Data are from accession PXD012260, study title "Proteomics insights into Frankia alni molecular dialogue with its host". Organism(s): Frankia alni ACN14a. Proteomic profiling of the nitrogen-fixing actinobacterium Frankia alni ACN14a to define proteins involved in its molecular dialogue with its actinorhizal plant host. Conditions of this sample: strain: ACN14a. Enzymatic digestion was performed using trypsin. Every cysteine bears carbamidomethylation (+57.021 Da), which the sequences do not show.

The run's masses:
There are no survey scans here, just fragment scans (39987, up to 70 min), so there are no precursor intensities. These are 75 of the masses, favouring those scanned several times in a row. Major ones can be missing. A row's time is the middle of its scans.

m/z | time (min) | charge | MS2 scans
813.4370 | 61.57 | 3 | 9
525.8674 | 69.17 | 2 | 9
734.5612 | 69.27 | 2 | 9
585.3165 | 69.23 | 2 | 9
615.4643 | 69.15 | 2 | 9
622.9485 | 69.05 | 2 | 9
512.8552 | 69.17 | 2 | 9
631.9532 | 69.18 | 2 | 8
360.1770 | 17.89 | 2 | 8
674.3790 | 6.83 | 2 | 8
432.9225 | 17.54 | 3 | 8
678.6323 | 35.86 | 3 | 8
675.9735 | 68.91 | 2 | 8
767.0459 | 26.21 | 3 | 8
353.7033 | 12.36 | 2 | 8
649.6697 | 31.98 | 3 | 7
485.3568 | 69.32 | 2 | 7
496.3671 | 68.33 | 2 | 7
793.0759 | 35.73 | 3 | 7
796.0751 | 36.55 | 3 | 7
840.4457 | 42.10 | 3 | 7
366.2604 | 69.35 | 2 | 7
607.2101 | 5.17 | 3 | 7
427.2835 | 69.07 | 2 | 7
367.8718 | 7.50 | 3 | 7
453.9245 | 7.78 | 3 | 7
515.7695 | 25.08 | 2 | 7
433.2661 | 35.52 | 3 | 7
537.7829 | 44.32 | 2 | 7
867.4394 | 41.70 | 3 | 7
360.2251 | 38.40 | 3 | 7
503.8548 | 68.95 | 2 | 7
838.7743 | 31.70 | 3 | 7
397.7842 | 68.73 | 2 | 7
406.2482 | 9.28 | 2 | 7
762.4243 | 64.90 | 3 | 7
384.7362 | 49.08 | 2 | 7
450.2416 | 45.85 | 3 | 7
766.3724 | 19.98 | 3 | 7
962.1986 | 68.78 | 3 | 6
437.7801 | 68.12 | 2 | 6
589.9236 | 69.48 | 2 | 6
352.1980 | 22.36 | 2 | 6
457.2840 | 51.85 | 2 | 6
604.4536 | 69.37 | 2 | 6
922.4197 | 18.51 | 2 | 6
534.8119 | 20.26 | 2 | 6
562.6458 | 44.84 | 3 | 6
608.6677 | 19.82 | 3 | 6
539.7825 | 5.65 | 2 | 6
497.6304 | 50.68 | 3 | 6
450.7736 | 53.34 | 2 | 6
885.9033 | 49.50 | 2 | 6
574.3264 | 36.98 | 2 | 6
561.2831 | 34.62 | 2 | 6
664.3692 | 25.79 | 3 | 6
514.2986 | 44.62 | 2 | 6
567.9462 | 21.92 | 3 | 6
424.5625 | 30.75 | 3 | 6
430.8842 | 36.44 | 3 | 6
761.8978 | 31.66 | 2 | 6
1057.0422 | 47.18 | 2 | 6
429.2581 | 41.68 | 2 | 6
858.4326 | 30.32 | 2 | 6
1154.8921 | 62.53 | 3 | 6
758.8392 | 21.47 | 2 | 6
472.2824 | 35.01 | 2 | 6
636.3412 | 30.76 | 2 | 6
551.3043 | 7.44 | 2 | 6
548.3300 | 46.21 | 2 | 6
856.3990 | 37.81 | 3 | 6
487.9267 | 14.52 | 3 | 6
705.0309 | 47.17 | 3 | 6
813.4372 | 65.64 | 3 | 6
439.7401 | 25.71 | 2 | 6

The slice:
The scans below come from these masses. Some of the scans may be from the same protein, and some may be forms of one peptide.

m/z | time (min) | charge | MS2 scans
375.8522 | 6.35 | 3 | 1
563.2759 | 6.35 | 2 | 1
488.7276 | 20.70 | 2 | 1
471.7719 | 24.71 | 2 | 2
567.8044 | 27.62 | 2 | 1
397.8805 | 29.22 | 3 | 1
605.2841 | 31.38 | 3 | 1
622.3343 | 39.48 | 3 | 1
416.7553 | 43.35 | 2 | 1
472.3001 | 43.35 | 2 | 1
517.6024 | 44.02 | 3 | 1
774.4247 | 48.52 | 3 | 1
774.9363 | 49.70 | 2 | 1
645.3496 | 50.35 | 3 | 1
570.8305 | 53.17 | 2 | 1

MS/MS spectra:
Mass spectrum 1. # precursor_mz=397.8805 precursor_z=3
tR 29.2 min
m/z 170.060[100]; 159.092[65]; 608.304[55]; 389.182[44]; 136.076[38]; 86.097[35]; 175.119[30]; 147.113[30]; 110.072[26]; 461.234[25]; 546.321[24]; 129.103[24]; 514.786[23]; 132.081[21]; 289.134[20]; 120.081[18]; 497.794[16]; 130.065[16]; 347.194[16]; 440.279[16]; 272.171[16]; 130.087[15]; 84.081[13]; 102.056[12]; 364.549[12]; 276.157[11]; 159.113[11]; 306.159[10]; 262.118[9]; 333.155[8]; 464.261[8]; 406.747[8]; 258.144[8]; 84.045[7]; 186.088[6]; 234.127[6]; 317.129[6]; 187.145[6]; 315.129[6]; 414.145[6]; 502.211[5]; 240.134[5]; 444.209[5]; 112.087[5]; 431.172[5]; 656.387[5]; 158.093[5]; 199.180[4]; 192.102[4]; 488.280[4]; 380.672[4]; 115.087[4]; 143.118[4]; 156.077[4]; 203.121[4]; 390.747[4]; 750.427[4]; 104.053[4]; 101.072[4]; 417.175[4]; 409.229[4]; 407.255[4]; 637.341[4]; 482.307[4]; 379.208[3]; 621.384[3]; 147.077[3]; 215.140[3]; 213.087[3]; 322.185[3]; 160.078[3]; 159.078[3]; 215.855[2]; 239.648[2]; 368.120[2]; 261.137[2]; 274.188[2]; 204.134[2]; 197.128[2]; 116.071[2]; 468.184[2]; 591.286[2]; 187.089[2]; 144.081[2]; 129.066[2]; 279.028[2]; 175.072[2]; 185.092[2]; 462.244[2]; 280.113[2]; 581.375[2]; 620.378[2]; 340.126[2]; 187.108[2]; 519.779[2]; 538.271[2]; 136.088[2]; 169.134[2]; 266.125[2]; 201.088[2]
Putative IDs:
* YTDRPVWVR [high]
Annotated peaks: {"y1": 175.119, "y2": 274.188, "y5": 656.387, "y6++": 406.747, "y7++": 464.261, "y8++": 514.786, "y1-NH3": 158.093, "imm. R-NH3": 112.087, "imm. Y": 136.076, "imm. W": 159.092}

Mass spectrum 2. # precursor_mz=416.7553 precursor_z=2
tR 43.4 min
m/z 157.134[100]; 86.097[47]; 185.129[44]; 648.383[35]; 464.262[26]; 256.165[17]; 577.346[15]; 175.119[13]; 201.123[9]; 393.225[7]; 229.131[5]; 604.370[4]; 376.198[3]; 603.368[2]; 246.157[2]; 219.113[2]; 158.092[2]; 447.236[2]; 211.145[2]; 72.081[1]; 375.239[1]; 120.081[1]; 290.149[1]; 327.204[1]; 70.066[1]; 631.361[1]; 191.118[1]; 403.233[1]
Putative IDs:
* AIALAFAR [high]
Annotated peaks: {"y1": 175.119, "y2": 246.157, "y3": 393.225, "y4": 464.262, "y5": 577.346, "y6": 648.383, "b2": 185.129, "b3": 256.165, "y1-NH3": 158.092, "y2-NH3": 229.131, "y3-NH3": 376.198, "y4-NH3": 447.236, "y6-NH3": 631.361, "a2": 157.134, "internal AF-CO": 191.118, "internal AF": 219.113, "internal AFA": 290.149, "internal ALAF": 403.233, "imm. L/I": 86.097, "imm. F": 120.081}

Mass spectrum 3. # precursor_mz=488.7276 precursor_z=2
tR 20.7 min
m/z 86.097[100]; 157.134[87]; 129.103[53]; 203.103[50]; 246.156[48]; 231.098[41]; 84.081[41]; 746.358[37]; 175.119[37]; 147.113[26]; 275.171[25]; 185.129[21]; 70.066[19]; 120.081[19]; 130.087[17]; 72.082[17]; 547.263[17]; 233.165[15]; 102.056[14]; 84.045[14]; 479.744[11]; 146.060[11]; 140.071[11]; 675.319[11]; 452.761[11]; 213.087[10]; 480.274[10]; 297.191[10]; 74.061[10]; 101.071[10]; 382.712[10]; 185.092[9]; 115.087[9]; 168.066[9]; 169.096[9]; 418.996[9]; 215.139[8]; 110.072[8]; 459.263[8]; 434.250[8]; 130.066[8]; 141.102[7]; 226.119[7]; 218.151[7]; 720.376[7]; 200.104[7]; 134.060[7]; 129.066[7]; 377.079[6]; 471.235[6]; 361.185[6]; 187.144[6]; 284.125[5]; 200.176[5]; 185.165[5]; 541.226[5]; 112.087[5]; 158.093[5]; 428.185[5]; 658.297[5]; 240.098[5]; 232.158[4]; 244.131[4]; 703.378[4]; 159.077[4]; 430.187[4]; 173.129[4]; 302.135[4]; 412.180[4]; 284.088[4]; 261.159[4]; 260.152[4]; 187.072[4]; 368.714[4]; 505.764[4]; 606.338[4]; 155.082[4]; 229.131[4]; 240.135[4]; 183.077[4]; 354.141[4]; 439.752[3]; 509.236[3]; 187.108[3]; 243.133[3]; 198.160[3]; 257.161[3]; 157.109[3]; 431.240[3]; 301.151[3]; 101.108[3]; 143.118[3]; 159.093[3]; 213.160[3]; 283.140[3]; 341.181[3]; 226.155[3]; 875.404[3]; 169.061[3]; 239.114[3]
Putative IDs:
* TEAQWDAR [high]
Annotated peaks: {"y1": 175.119, "y2": 246.156, "y3": 361.185, "y4": 547.263, "y5": 675.319, "y6": 746.358, "y7": 875.404, "b2": 231.098, "b3": 302.135, "y1-H2O": 157.109, "y1-NH3": 158.093, "y2-NH3": 229.131, "y5-NH3": 658.297, "b2-H2O": 213.087, "b3-H2O": 284.125, "b4-H2O": 412.180, "a1": 74.061, "a2": 203.103, "imm. E-H2O": 84.045, "imm. Q": 101.071, "imm. E": 102.056, "imm. R-NH3": 112.087, "imm. W": 159.093}

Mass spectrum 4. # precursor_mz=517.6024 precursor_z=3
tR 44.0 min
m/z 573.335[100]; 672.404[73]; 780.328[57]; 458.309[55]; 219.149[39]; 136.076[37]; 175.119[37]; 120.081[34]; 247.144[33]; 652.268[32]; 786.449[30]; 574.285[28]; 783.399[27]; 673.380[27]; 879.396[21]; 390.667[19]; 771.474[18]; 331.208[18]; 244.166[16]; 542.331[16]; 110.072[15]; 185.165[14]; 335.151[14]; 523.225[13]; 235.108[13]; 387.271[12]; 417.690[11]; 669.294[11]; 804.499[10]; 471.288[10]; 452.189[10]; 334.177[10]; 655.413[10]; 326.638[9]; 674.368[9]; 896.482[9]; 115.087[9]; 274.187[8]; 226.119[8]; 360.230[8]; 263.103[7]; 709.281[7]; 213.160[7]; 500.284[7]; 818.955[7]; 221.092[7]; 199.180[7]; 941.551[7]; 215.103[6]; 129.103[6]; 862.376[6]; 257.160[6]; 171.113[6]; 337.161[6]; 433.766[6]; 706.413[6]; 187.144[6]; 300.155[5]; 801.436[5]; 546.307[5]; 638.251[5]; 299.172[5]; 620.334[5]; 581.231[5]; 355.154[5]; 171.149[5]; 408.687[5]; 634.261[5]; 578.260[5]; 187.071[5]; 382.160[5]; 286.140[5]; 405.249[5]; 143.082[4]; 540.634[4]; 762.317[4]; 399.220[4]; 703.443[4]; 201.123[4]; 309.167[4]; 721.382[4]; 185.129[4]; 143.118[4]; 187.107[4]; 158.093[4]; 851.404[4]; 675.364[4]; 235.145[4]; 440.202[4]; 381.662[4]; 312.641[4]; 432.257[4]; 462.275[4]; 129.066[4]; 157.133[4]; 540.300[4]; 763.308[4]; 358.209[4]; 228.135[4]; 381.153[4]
Putative IDs:
* AAGHDAEQVVDALVR [high]
Annotated peaks: {"y1": 175.119, "y2": 274.187, "y3": 387.271, "y4": 458.309, "y5": 573.335, "y6": 672.404, "y7": 771.474, "b2": 143.082, "b4": 337.161, "b5": 452.189, "b6": 523.225, "b7": 652.268, "b7++": 326.638, "b8": 780.328, "b8++": 390.667, "b9": 879.396, "b9++": 440.202, "y1-NH3": 158.093, "y2-NH3": 257.160, "b7-H2O": 634.261, "b8-H2O": 762.317, "b8-NH3": 763.308, "b8-H2O++": 381.662, "b9-NH3": 862.376, "a2": 115.087, "a4": 309.167, "a9": 851.404, "internal AG": 129.066, "internal AL-CO": 157.133, "internal AL": 185.129, "internal LV-CO": 185.165, "internal DA": 187.071, "internal VD-CO": 187.107, "internal LV": 213.160, "internal VD": 215.103, "internal QV": 228.135, "internal VDA": 286.140, "internal DAL": 300.155, "internal AGHD": 381.153, "imm. H": 110.072}

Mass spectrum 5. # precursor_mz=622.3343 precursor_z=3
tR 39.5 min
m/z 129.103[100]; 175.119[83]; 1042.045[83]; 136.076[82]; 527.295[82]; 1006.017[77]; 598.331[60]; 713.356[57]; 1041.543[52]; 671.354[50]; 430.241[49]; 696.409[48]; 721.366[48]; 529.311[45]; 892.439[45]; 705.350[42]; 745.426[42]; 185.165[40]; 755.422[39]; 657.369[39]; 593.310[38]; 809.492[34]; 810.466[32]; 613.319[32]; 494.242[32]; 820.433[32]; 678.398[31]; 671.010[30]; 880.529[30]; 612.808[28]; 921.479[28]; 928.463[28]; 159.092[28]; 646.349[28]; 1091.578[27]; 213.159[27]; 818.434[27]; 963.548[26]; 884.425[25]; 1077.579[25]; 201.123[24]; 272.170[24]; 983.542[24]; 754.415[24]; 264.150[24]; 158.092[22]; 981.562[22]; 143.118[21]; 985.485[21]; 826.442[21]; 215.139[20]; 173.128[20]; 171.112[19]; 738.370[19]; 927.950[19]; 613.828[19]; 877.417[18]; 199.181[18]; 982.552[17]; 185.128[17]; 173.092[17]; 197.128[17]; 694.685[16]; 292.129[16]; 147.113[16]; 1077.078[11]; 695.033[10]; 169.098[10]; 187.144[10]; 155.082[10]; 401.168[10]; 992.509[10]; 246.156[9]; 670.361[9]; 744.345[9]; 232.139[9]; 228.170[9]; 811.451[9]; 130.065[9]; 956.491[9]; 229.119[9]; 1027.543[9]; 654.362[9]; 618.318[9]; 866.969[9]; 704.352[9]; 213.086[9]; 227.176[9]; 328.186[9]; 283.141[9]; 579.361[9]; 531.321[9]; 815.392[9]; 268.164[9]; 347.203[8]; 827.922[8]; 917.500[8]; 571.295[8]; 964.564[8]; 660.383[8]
Putative IDs:
* EIRPVTIATYQVM[Oxidation]TAR [high]
Annotated peaks: {"y1": 175.119, "y2": 246.156, "y3": 347.203, "y4": 494.242, "y5": 593.310, "y6": 721.366, "y7": 884.425, "y8": 985.485, "b6": 696.409, "b7": 809.492, "b8": 880.529, "b9": 981.562, "y1-NH3": 158.092, "y4-CH4SO": 430.241, "y5-CH4SO": 529.311, "y6-CH4SO": 657.369, "y6-NH3": 704.352, "y7-CH4SO": 820.433, "y8-CH4SO": 921.479, "b6-H2O": 678.398, "b9-H2O": 963.548, "b9-NH3": 964.564, "a2": 215.139, "imm. Y": 136.076}

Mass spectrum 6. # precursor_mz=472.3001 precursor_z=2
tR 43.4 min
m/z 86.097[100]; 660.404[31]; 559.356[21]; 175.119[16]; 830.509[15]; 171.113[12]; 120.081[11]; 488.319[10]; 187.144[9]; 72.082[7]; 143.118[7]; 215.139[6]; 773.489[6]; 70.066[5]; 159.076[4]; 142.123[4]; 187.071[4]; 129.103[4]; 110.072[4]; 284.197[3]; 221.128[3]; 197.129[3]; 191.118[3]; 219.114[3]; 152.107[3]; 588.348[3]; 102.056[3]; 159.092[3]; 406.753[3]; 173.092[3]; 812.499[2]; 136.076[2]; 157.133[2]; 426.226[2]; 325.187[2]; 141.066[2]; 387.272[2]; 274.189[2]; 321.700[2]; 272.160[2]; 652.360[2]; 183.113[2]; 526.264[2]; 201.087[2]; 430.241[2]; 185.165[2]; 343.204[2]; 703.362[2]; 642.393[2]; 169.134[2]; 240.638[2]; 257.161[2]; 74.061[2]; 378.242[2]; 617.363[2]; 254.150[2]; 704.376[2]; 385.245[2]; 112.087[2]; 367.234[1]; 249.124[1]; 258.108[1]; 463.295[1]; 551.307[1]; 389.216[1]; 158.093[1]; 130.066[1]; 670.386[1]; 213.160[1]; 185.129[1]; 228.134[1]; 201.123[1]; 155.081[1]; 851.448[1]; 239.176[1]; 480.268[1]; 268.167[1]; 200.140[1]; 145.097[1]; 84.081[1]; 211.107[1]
Putative IDs:
* LGLTATLVR [high]
Annotated peaks: {"y1": 175.119, "y2": 274.189, "y3": 387.272, "y4": 488.319, "y5": 559.356, "y6": 660.404, "y7": 773.489, "y8": 830.509, "b2": 171.113, "b3": 284.197, "b4": 385.245, "y1-NH3": 158.093, "y2-NH3": 257.161, "y6-H2O": 642.393, "y6-H2O++": 321.700, "y7-H2O++": 378.242, "y8-H2O": 812.499, "y8-H2O++": 406.753, "b4-H2O": 367.234, "a2": 143.118, "parent-H2O++": 463.295, "internal TA-CO": 145.097, "internal TA-H2O": 155.081, "internal TA": 173.092, "internal LV-CO": 185.165, "internal LT-CO": 187.144, "internal LT-H2O": 197.129, "internal LV": 213.160, "internal LT": 215.139, "internal GLT-H2O": 254.150, "internal GLT": 272.160, "imm. V": 72.082, "imm. T": 74.061, "imm. L/I": 86.097, "imm. R-NH3": 112.087}

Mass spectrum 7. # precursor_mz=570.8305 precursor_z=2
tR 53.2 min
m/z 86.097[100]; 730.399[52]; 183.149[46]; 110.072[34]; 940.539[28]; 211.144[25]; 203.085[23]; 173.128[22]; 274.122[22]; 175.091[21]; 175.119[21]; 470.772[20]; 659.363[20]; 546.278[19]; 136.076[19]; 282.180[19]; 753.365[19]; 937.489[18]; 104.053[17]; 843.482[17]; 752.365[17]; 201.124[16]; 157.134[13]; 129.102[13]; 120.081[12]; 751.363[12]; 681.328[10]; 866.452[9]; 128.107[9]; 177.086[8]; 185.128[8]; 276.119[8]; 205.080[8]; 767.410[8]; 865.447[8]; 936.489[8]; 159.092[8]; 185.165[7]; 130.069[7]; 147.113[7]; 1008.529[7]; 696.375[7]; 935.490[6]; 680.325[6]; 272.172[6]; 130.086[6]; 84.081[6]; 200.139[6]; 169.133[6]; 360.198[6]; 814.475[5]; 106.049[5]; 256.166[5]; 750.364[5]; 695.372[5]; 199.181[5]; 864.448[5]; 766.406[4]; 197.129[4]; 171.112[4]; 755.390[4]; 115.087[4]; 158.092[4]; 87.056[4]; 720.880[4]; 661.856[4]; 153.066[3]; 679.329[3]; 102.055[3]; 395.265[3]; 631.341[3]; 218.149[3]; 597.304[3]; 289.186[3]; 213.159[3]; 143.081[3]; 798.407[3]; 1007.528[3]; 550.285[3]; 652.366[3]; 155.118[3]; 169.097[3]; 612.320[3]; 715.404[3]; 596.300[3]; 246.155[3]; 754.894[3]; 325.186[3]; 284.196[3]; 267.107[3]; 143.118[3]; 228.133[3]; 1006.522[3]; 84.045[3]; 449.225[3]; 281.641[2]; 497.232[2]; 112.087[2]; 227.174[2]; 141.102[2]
Putative IDs:
* VTPLALWNAR [high]
Annotated peaks: {"y1": 175.119, "y2": 246.155, "y3": 360.198, "y4": 546.278, "y5": 659.363, "y6": 730.399, "y7": 843.482, "y8": 940.539, "y8++": 470.772, "b2": 201.124, "y1-NH3": 158.092, "a2": 173.128, "internal PLA": 282.180, "internal PLAL": 395.265, "imm. L/I": 86.097, "imm. N": 87.056, "imm. R-NH3": 112.087, "imm. W": 159.092}

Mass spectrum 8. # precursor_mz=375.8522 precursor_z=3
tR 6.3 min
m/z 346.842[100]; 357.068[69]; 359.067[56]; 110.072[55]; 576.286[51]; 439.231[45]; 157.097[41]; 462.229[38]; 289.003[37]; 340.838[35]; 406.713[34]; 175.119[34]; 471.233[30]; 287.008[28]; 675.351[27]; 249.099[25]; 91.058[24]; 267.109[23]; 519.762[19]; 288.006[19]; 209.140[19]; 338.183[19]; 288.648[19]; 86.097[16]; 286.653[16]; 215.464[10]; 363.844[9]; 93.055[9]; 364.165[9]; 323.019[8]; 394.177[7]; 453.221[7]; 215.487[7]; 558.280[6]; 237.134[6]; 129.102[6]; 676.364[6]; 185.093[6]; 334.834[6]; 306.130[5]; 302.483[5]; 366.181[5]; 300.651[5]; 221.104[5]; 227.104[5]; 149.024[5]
Putative IDs:
* SPEHVHTYR [high]
Annotated peaks: {"y1": 175.119, "y2": 338.183, "y3": 439.231, "y4": 576.286, "y4++": 288.648, "y5": 675.351, "y6++": 406.713, "y7++": 471.233, "y8++": 519.762, "y8+++": 346.842, "b2": 185.093, "y4-H2O": 558.280, "y7-H2O++": 462.229, "a2": 157.097, "internal HV-CO": 209.140, "internal PE": 227.104, "internal HV": 237.134, "internal EH-H2O": 249.099, "internal EH": 267.109, "internal PEH": 364.165, "imm. H": 110.072}

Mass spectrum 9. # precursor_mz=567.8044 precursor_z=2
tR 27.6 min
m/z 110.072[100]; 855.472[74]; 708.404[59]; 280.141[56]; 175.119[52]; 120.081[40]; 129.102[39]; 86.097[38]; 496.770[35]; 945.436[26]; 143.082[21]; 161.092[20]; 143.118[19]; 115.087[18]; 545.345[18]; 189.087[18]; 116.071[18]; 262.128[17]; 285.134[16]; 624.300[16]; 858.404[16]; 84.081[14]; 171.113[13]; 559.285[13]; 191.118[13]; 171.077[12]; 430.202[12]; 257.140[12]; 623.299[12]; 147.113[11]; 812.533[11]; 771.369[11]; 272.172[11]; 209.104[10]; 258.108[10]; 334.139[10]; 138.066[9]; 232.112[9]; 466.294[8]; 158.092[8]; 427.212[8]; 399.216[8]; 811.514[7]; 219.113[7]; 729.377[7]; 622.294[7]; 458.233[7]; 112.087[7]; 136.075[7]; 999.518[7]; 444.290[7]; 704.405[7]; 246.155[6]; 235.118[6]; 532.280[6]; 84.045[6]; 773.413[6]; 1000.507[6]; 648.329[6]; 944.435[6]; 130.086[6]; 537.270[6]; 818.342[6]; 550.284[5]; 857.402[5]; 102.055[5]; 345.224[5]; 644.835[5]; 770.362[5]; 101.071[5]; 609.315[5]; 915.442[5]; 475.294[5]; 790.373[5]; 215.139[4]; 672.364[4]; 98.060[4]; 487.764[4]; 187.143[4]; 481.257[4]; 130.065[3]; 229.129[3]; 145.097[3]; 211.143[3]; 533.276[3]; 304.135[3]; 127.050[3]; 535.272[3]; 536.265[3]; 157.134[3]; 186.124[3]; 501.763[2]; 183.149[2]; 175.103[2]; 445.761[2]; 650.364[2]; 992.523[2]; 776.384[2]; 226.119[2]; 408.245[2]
Putative IDs:
* AAHFYTVVAR [high]
Annotated peaks: {"y1": 175.119, "y2": 246.155, "y3": 345.224, "y4": 444.290, "y5": 545.345, "y6": 708.404, "y7": 855.472, "y8": 992.523, "y8++": 496.770, "y9++": 532.280, "b2": 143.082, "b3": 280.141, "b4": 427.212, "y1-NH3": 158.092, "y2-NH3": 229.129, "y8-H2O++": 487.764, "b3-H2O": 262.128, "a2": 115.087, "a4": 399.216, "parent-NH3++": 559.285, "internal VA-CO": 143.118, "internal VA": 171.113, "internal AH": 209.104, "internal HF-CO": 257.140, "internal HF": 285.134, "imm. H": 110.072, "imm. R-NH3": 112.087, "imm. F": 120.081, "imm. Y": 136.075}
Likely interfering peptide: SYHGATGGSITLTGEPR/3 at m/z 568.62, with y2 272.172, y4 458.233, y6 672.364, y7 773.413, b9 818.342

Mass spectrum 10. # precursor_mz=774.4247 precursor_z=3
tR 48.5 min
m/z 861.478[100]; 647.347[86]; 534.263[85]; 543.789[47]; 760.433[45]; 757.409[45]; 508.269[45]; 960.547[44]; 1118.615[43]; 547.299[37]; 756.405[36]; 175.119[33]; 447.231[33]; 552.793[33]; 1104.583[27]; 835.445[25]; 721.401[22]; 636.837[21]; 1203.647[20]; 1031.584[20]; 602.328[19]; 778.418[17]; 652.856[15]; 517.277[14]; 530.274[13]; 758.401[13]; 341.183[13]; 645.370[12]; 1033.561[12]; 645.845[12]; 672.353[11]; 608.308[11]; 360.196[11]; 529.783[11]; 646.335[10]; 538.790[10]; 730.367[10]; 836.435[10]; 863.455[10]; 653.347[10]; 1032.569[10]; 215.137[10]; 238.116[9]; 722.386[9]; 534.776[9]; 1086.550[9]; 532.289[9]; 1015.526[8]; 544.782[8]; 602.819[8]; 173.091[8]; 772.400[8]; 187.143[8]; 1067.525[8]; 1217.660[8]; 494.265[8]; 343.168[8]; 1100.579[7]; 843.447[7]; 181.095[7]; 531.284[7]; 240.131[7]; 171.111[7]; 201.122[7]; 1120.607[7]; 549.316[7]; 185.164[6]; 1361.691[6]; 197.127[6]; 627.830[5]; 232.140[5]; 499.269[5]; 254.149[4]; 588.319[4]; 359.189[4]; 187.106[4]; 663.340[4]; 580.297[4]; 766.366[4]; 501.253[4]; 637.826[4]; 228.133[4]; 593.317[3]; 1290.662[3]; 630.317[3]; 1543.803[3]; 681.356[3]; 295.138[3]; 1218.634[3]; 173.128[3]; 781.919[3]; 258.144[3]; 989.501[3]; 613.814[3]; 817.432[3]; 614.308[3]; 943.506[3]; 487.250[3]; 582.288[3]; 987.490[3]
Putative IDs:
* TALAHNIGGPTAVSAVTILSSQRG [high]
Annotated peaks: {"y2": 232.140, "y3": 360.196, "y4": 447.231, "y5": 534.263, "y6": 647.347, "y7": 760.433, "y8": 861.478, "y9": 960.547, "y10": 1031.584, "y11": 1118.615, "b2": 173.091, "b5": 494.265, "b6": 608.308, "b7": 721.401, "b8": 778.418, "b9": 835.445, "b11": 1033.561, "b11++": 517.277, "b12": 1104.583, "b12++": 552.793, "b13": 1203.647, "b13++": 602.328, "b14": 1290.662, "b14++": 645.845, "b15": 1361.691, "b15++": 681.356, "y3-NH3": 343.168, "y6-NH3": 630.317, "y9-NH3": 943.506, "b9-H2O": 817.432, "b11-H2O": 1015.526, "b11-H2O++": 508.269, "b12-H2O": 1086.550, "b12-H2O++": 543.789, "b13-H2O++": 593.317, "b14-H2O++": 636.837, "b15-H2O++": 672.353, "b16-NH3++": 722.386, "b17-H2O": 1543.803, "b17-H2O++": 772.400, "internal IG": 171.111, "internal VT-CO": 173.128, "internal VS": 187.106, "internal TI-CO": 187.143, "internal TI-H2O": 197.127, "internal VT": 201.122, "internal TI": 215.137, "internal NI": 228.133, "internal AVS": 258.144, "internal TAVS": 359.189}

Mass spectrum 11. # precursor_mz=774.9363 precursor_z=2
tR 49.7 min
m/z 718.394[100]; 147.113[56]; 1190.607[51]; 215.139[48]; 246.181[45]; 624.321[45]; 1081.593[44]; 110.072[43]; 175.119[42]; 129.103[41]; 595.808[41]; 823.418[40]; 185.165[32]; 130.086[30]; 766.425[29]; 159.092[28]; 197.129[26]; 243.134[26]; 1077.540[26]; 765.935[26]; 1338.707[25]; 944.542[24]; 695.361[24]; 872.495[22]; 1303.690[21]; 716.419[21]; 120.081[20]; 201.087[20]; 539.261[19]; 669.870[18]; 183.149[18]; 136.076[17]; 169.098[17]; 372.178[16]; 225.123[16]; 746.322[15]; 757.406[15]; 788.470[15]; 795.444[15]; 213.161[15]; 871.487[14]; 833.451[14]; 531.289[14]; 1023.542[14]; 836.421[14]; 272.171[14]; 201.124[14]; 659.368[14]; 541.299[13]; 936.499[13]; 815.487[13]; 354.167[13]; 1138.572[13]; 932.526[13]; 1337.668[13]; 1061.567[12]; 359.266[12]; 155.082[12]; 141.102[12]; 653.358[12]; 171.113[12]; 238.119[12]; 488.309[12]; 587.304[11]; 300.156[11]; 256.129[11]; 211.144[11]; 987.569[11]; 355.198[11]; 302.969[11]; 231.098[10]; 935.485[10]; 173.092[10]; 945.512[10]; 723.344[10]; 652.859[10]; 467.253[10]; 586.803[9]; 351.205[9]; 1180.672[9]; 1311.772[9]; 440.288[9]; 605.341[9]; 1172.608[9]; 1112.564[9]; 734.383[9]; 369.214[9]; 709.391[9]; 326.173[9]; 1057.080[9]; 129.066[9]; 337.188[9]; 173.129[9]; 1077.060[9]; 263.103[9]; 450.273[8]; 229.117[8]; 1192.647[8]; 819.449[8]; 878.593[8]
Putative IDs:
* LPGTVHEVVEEIVK [high]
Annotated peaks: {"y1": 147.113, "y2": 246.181, "y3": 359.266, "y4": 488.309, "y6": 716.419, "y7": 815.487, "y9": 1081.593, "y9++": 541.299, "y12++": 669.870, "y13++": 718.394, "b2": 211.144, "b4": 369.214, "b6": 605.341, "b7": 734.383, "b8": 833.451, "b9": 932.526, "b10": 1061.567, "b10++": 531.289, "b11": 1190.607, "b11++": 595.808, "b12": 1303.690, "y1-H2O": 129.103, "y1-NH3": 130.086, "y13-H2O++": 709.391, "b4-H2O": 351.205, "b5-H2O": 450.273, "b11-H2O++": 586.803, "a2": 183.149, "parent-H2O++": 765.935, "parent-NH3++": 766.425, "internal PG": 155.082, "internal TV-CO": 173.129, "internal IV-CO": 185.165, "internal TV": 201.124, "internal IV": 213.161, "internal EI-CO": 215.139, "internal EI-H2O": 225.123, "internal EV": 229.117, "internal PGT-H2O": 238.119, "internal EI": 243.134, "internal PGT": 256.129, "internal EEI-H2O": 354.167, "internal PGTV": 355.198, "internal EEI": 372.178, "imm. H": 110.072, "b11-H2O++ M+1": 587.304}

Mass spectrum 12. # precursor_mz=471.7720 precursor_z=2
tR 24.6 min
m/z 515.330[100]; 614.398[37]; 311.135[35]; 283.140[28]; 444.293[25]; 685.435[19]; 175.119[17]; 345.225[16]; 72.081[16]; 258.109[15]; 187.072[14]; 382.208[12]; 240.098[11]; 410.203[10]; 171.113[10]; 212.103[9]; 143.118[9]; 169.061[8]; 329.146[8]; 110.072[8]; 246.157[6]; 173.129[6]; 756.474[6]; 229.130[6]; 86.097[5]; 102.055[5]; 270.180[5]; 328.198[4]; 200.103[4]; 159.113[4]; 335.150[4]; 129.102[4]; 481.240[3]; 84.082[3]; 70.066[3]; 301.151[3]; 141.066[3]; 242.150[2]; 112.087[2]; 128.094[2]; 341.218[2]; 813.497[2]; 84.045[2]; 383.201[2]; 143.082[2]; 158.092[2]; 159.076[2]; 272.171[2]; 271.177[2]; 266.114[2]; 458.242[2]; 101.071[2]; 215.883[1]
Putative IDs:
* EGAAVAVVAR [high]
Annotated peaks: {"y1": 175.119, "y2": 246.157, "y3": 345.225, "y4": 444.293, "y5": 515.330, "y6": 614.398, "y7": 685.435, "y8": 756.474, "y9": 813.497, "b2": 187.072, "b3": 258.109, "b4": 329.146, "y1-NH3": 158.092, "y2-NH3": 229.130, "y3-NH3": 328.198, "b2-H2O": 169.061, "b3-H2O": 240.098, "b4-H2O": 311.135, "b5-H2O": 410.203, "b6-H2O": 481.240, "a1": 102.055, "a2": 159.076, "a4": 301.151, "internal AA": 143.082, "internal AV-CO": 143.118, "internal AV": 171.113, "internal GAA": 200.103, "internal AAV": 242.150, "internal VAV": 270.180, "internal AVAV": 341.218, "imm. V": 72.081, "imm. E-H2O": 84.045, "imm. R-NH3": 112.087}

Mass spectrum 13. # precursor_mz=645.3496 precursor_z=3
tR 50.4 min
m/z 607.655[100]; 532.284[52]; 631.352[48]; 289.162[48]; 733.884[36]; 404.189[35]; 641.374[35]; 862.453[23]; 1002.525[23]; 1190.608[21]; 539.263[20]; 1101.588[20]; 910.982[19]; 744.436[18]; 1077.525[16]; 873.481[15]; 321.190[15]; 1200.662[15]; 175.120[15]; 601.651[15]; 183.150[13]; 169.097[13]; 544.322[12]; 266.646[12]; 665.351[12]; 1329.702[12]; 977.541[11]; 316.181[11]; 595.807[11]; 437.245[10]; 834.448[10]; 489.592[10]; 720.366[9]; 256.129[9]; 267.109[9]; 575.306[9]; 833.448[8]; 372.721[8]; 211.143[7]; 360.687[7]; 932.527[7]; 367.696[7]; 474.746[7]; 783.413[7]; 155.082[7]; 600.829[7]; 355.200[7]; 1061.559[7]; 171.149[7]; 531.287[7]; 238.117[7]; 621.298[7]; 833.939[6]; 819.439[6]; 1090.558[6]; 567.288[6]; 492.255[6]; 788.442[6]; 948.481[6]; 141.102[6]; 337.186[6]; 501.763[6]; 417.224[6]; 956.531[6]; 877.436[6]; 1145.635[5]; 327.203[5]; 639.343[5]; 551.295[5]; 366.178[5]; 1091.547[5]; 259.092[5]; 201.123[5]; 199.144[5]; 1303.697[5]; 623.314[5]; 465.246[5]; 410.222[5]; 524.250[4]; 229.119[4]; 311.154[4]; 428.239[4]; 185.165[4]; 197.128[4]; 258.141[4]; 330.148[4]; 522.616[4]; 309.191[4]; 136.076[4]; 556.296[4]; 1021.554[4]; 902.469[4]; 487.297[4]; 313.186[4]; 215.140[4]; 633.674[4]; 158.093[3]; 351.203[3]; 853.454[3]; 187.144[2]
Relative to scan 11, the neutral mass is about 385.17 Da heavier. The peaks in common include scan 11's b2, b8, b9, b10, b10++, b11, b11++ and b12. Moved by the same mass: that scan's y1 to 532.284 (y5 here), y2 to 631.352 (y6 here), y3 to 744.436 (y7 here), y4 to 873.481 (y8 here), y6 to 1101.588 (y10 here).
Putative IDs:
* LPGTVHEVVEEIVKDGGR [high]
Annotated peaks: {"y1": 175.120, "y3": 289.162, "y4": 404.189, "y5": 532.284, "y5++": 266.646, "y6": 631.352, "y6++": 316.181, "y7": 744.436, "y7++": 372.721, "y8": 873.481, "y8++": 437.245, "y9": 1002.525, "y9++": 501.763, "y10": 1101.588, "y10++": 551.295, "y11": 1200.662, "y11++": 600.829, "y12": 1329.702, "y12++": 665.351, "y13++": 733.884, "y14++": 783.413, "y15++": 833.939, "y15+++": 556.296, "y16++": 862.453, "y16+++": 575.306, "y17++": 910.982, "y17+++": 607.655, "b2": 211.143, "b7++": 367.696, "b8": 833.448, "b8++": 417.224, "b9": 932.527, "b10": 1061.559, "b10++": 531.287, "b11": 1190.608, "b11++": 595.807, "b12": 1303.697, "y1-NH3": 158.093, "y8-H2O++": 428.239, "y16-H2O++": 853.454, "y17-NH3++": 902.469, "b4-H2O": 351.203, "a2": 183.150, "parent-H2O+++": 639.343, "internal PG": 155.082, "internal VV-CO": 171.149, "internal VV": 199.144, "internal TV": 201.123, "internal EV": 229.119, "internal PGT-H2O": 238.117, "internal PGT": 256.129, "internal EE": 259.092, "internal HE": 267.109, "internal PGTV": 355.200, "internal VHE": 366.178, "internal VHEV": 465.246, "internal PGTVH": 492.255, "internal PGTVHE": 621.298, "y15++ M+1": 834.448}
Likely interfering peptide: TINTHPSLLPAFPGAAAVR/3 at m/z 645.03, with b2 215.140, y5 487.297, y6 544.322, b5 567.288, y7 641.374, y8 788.442, y10 956.531, b9 977.541, b11 1145.635

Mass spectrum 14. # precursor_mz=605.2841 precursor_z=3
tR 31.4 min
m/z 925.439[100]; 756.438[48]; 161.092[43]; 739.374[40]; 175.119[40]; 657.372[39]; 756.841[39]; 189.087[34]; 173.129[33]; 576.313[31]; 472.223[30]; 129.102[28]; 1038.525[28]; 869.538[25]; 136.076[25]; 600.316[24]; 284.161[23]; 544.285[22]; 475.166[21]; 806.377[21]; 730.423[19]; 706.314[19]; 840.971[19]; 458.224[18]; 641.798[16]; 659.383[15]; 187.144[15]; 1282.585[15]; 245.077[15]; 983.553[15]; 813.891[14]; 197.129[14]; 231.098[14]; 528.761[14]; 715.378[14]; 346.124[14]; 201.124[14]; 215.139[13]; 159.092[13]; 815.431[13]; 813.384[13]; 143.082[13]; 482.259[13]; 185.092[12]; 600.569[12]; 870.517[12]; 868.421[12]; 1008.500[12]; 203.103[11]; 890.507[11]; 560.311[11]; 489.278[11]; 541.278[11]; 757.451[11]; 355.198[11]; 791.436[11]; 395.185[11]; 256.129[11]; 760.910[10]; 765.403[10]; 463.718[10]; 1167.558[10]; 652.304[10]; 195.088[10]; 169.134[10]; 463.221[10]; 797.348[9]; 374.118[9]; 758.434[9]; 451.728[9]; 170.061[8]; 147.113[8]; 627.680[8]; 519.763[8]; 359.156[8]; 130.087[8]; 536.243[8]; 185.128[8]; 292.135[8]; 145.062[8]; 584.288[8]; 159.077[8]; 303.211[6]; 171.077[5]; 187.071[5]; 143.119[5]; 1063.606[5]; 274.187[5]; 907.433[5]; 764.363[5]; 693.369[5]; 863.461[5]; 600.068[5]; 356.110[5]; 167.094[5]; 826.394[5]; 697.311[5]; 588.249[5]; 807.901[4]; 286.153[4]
Putative IDs:
* TSLTEDEIGEYSGERK [high]
Annotated peaks: {"y1": 147.113, "y2": 303.211, "y4": 489.278, "y5": 576.313, "y6": 739.374, "y7": 868.421, "y8": 925.439, "y8++": 463.221, "y9": 1038.525, "y9++": 519.763, "y10": 1167.558, "y10++": 584.288, "y11": 1282.585, "y11++": 641.798, "y12++": 706.314, "y13++": 756.841, "y14++": 813.384, "b2": 189.087, "y1-H2O": 129.102, "y1-NH3": 130.087, "y8-H2O": 907.433, "y12-H2O++": 697.311, "b2-H2O": 171.077, "b3-H2O": 284.161, "a2": 161.092, "internal TED": 346.124, "internal EDE-H2O": 356.110, "internal EDE": 374.118, "internal TEDE": 475.166, "imm. Y": 136.076, "y8++ M+1": 463.718, "y14++ M+1": 813.891}

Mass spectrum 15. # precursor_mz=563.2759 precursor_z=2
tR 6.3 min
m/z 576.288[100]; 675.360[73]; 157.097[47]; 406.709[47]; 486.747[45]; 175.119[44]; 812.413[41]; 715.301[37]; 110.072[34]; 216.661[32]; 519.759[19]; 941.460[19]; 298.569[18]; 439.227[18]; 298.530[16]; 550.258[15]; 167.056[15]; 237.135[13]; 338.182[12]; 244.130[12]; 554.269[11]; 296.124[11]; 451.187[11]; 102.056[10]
The same neutral mass as scan 8, in a different charge state and at about the same time. The peaks in common include scan 8's y1, y2, y3, y4, y5, y6++ and y8++.
Putative IDs:
* SPEHVHTYR [high]
Annotated peaks: {"y1": 175.119, "y2": 338.182, "y3": 439.227, "y4": 576.288, "y5": 675.360, "y6": 812.413, "y6++": 406.709, "y7": 941.460, "y8++": 519.759, "b4": 451.187, "b5": 550.258, "b3-H2O": 296.124, "a2": 157.097, "parent-H2O++": 554.269, "internal HV": 237.135, "imm. E": 102.056, "imm. H": 110.072}

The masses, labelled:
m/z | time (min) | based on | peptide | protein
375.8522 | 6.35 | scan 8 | SPEHVHTYR | DNA 3'-5' helicase (Q0RB62)
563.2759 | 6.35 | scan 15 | SPEHVHTYR | DNA 3'-5' helicase (Q0RB62)
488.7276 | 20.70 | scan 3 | TEAQWDAR | Short-chain acyl dehydrogenase (Q0RIQ4)
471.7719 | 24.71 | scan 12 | EGAAVAVVAR | Short-chain acyl dehydrogenase (Q0RIQ4)
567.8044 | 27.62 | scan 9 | AAHFYTVVAR | DNA 3'-5' helicase (Q0RB62)
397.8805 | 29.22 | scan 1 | YTDRPVWVR | Acetyl-CoA acetyltransferase (Q0RK00)
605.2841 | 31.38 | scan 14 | TSLTEDEIGEYSGERK | DNA 3'-5' helicase (Q0RB62)
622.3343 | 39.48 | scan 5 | EIRPVTIATYQVM[Oxidation]TAR | DNA 3'-5' helicase (Q0RB62)
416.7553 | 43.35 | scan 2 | AIALAFAR | Short-chain acyl dehydrogenase (Q0RIQ4)
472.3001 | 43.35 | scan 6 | LGLTATLVR | DNA 3'-5' helicase (Q0RB62)
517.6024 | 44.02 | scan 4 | AAGHDAEQVVDALVR | DNA 3'-5' helicase (Q0RB62)
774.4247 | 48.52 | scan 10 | TALAHNIGGPTAVSAVTILSSQRG | Acetyl-CoA acetyltransferase (Q0RK00)
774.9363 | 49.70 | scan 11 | LPGTVHEVVEEIVK | Short-chain acyl dehydrogenase (Q0RIQ4)
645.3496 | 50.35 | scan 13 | LPGTVHEVVEEIVKDGGR | Short-chain acyl dehydrogenase (Q0RIQ4)
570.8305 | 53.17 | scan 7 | VTPLALWNAR | DNA 3'-5' helicase (Q0RB62)

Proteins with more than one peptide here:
- Scans 1 and 10: 2 peptides of Acetyl-CoA acetyltransferase (FRAAL3517, Q0RK00). These scans cover residues 223-231 and 358-381 of its 381 residues.
- Scans 2, 3, 11, 12 and 13: 5 peptides of Short-chain acyl dehydrogenase (FRAAL3971, Q0RIQ4). These scans cover residues 25-68 of its 355 residues.
- Scans 4, 5, 6, 7, 8, 9, 14 and 15: 7 peptides of DNA 3'-5' helicase (FRAAL6703, Q0RB62). These scans cover residues 34-67, 240-271, 315-323 and 500-509 of its 573 residues.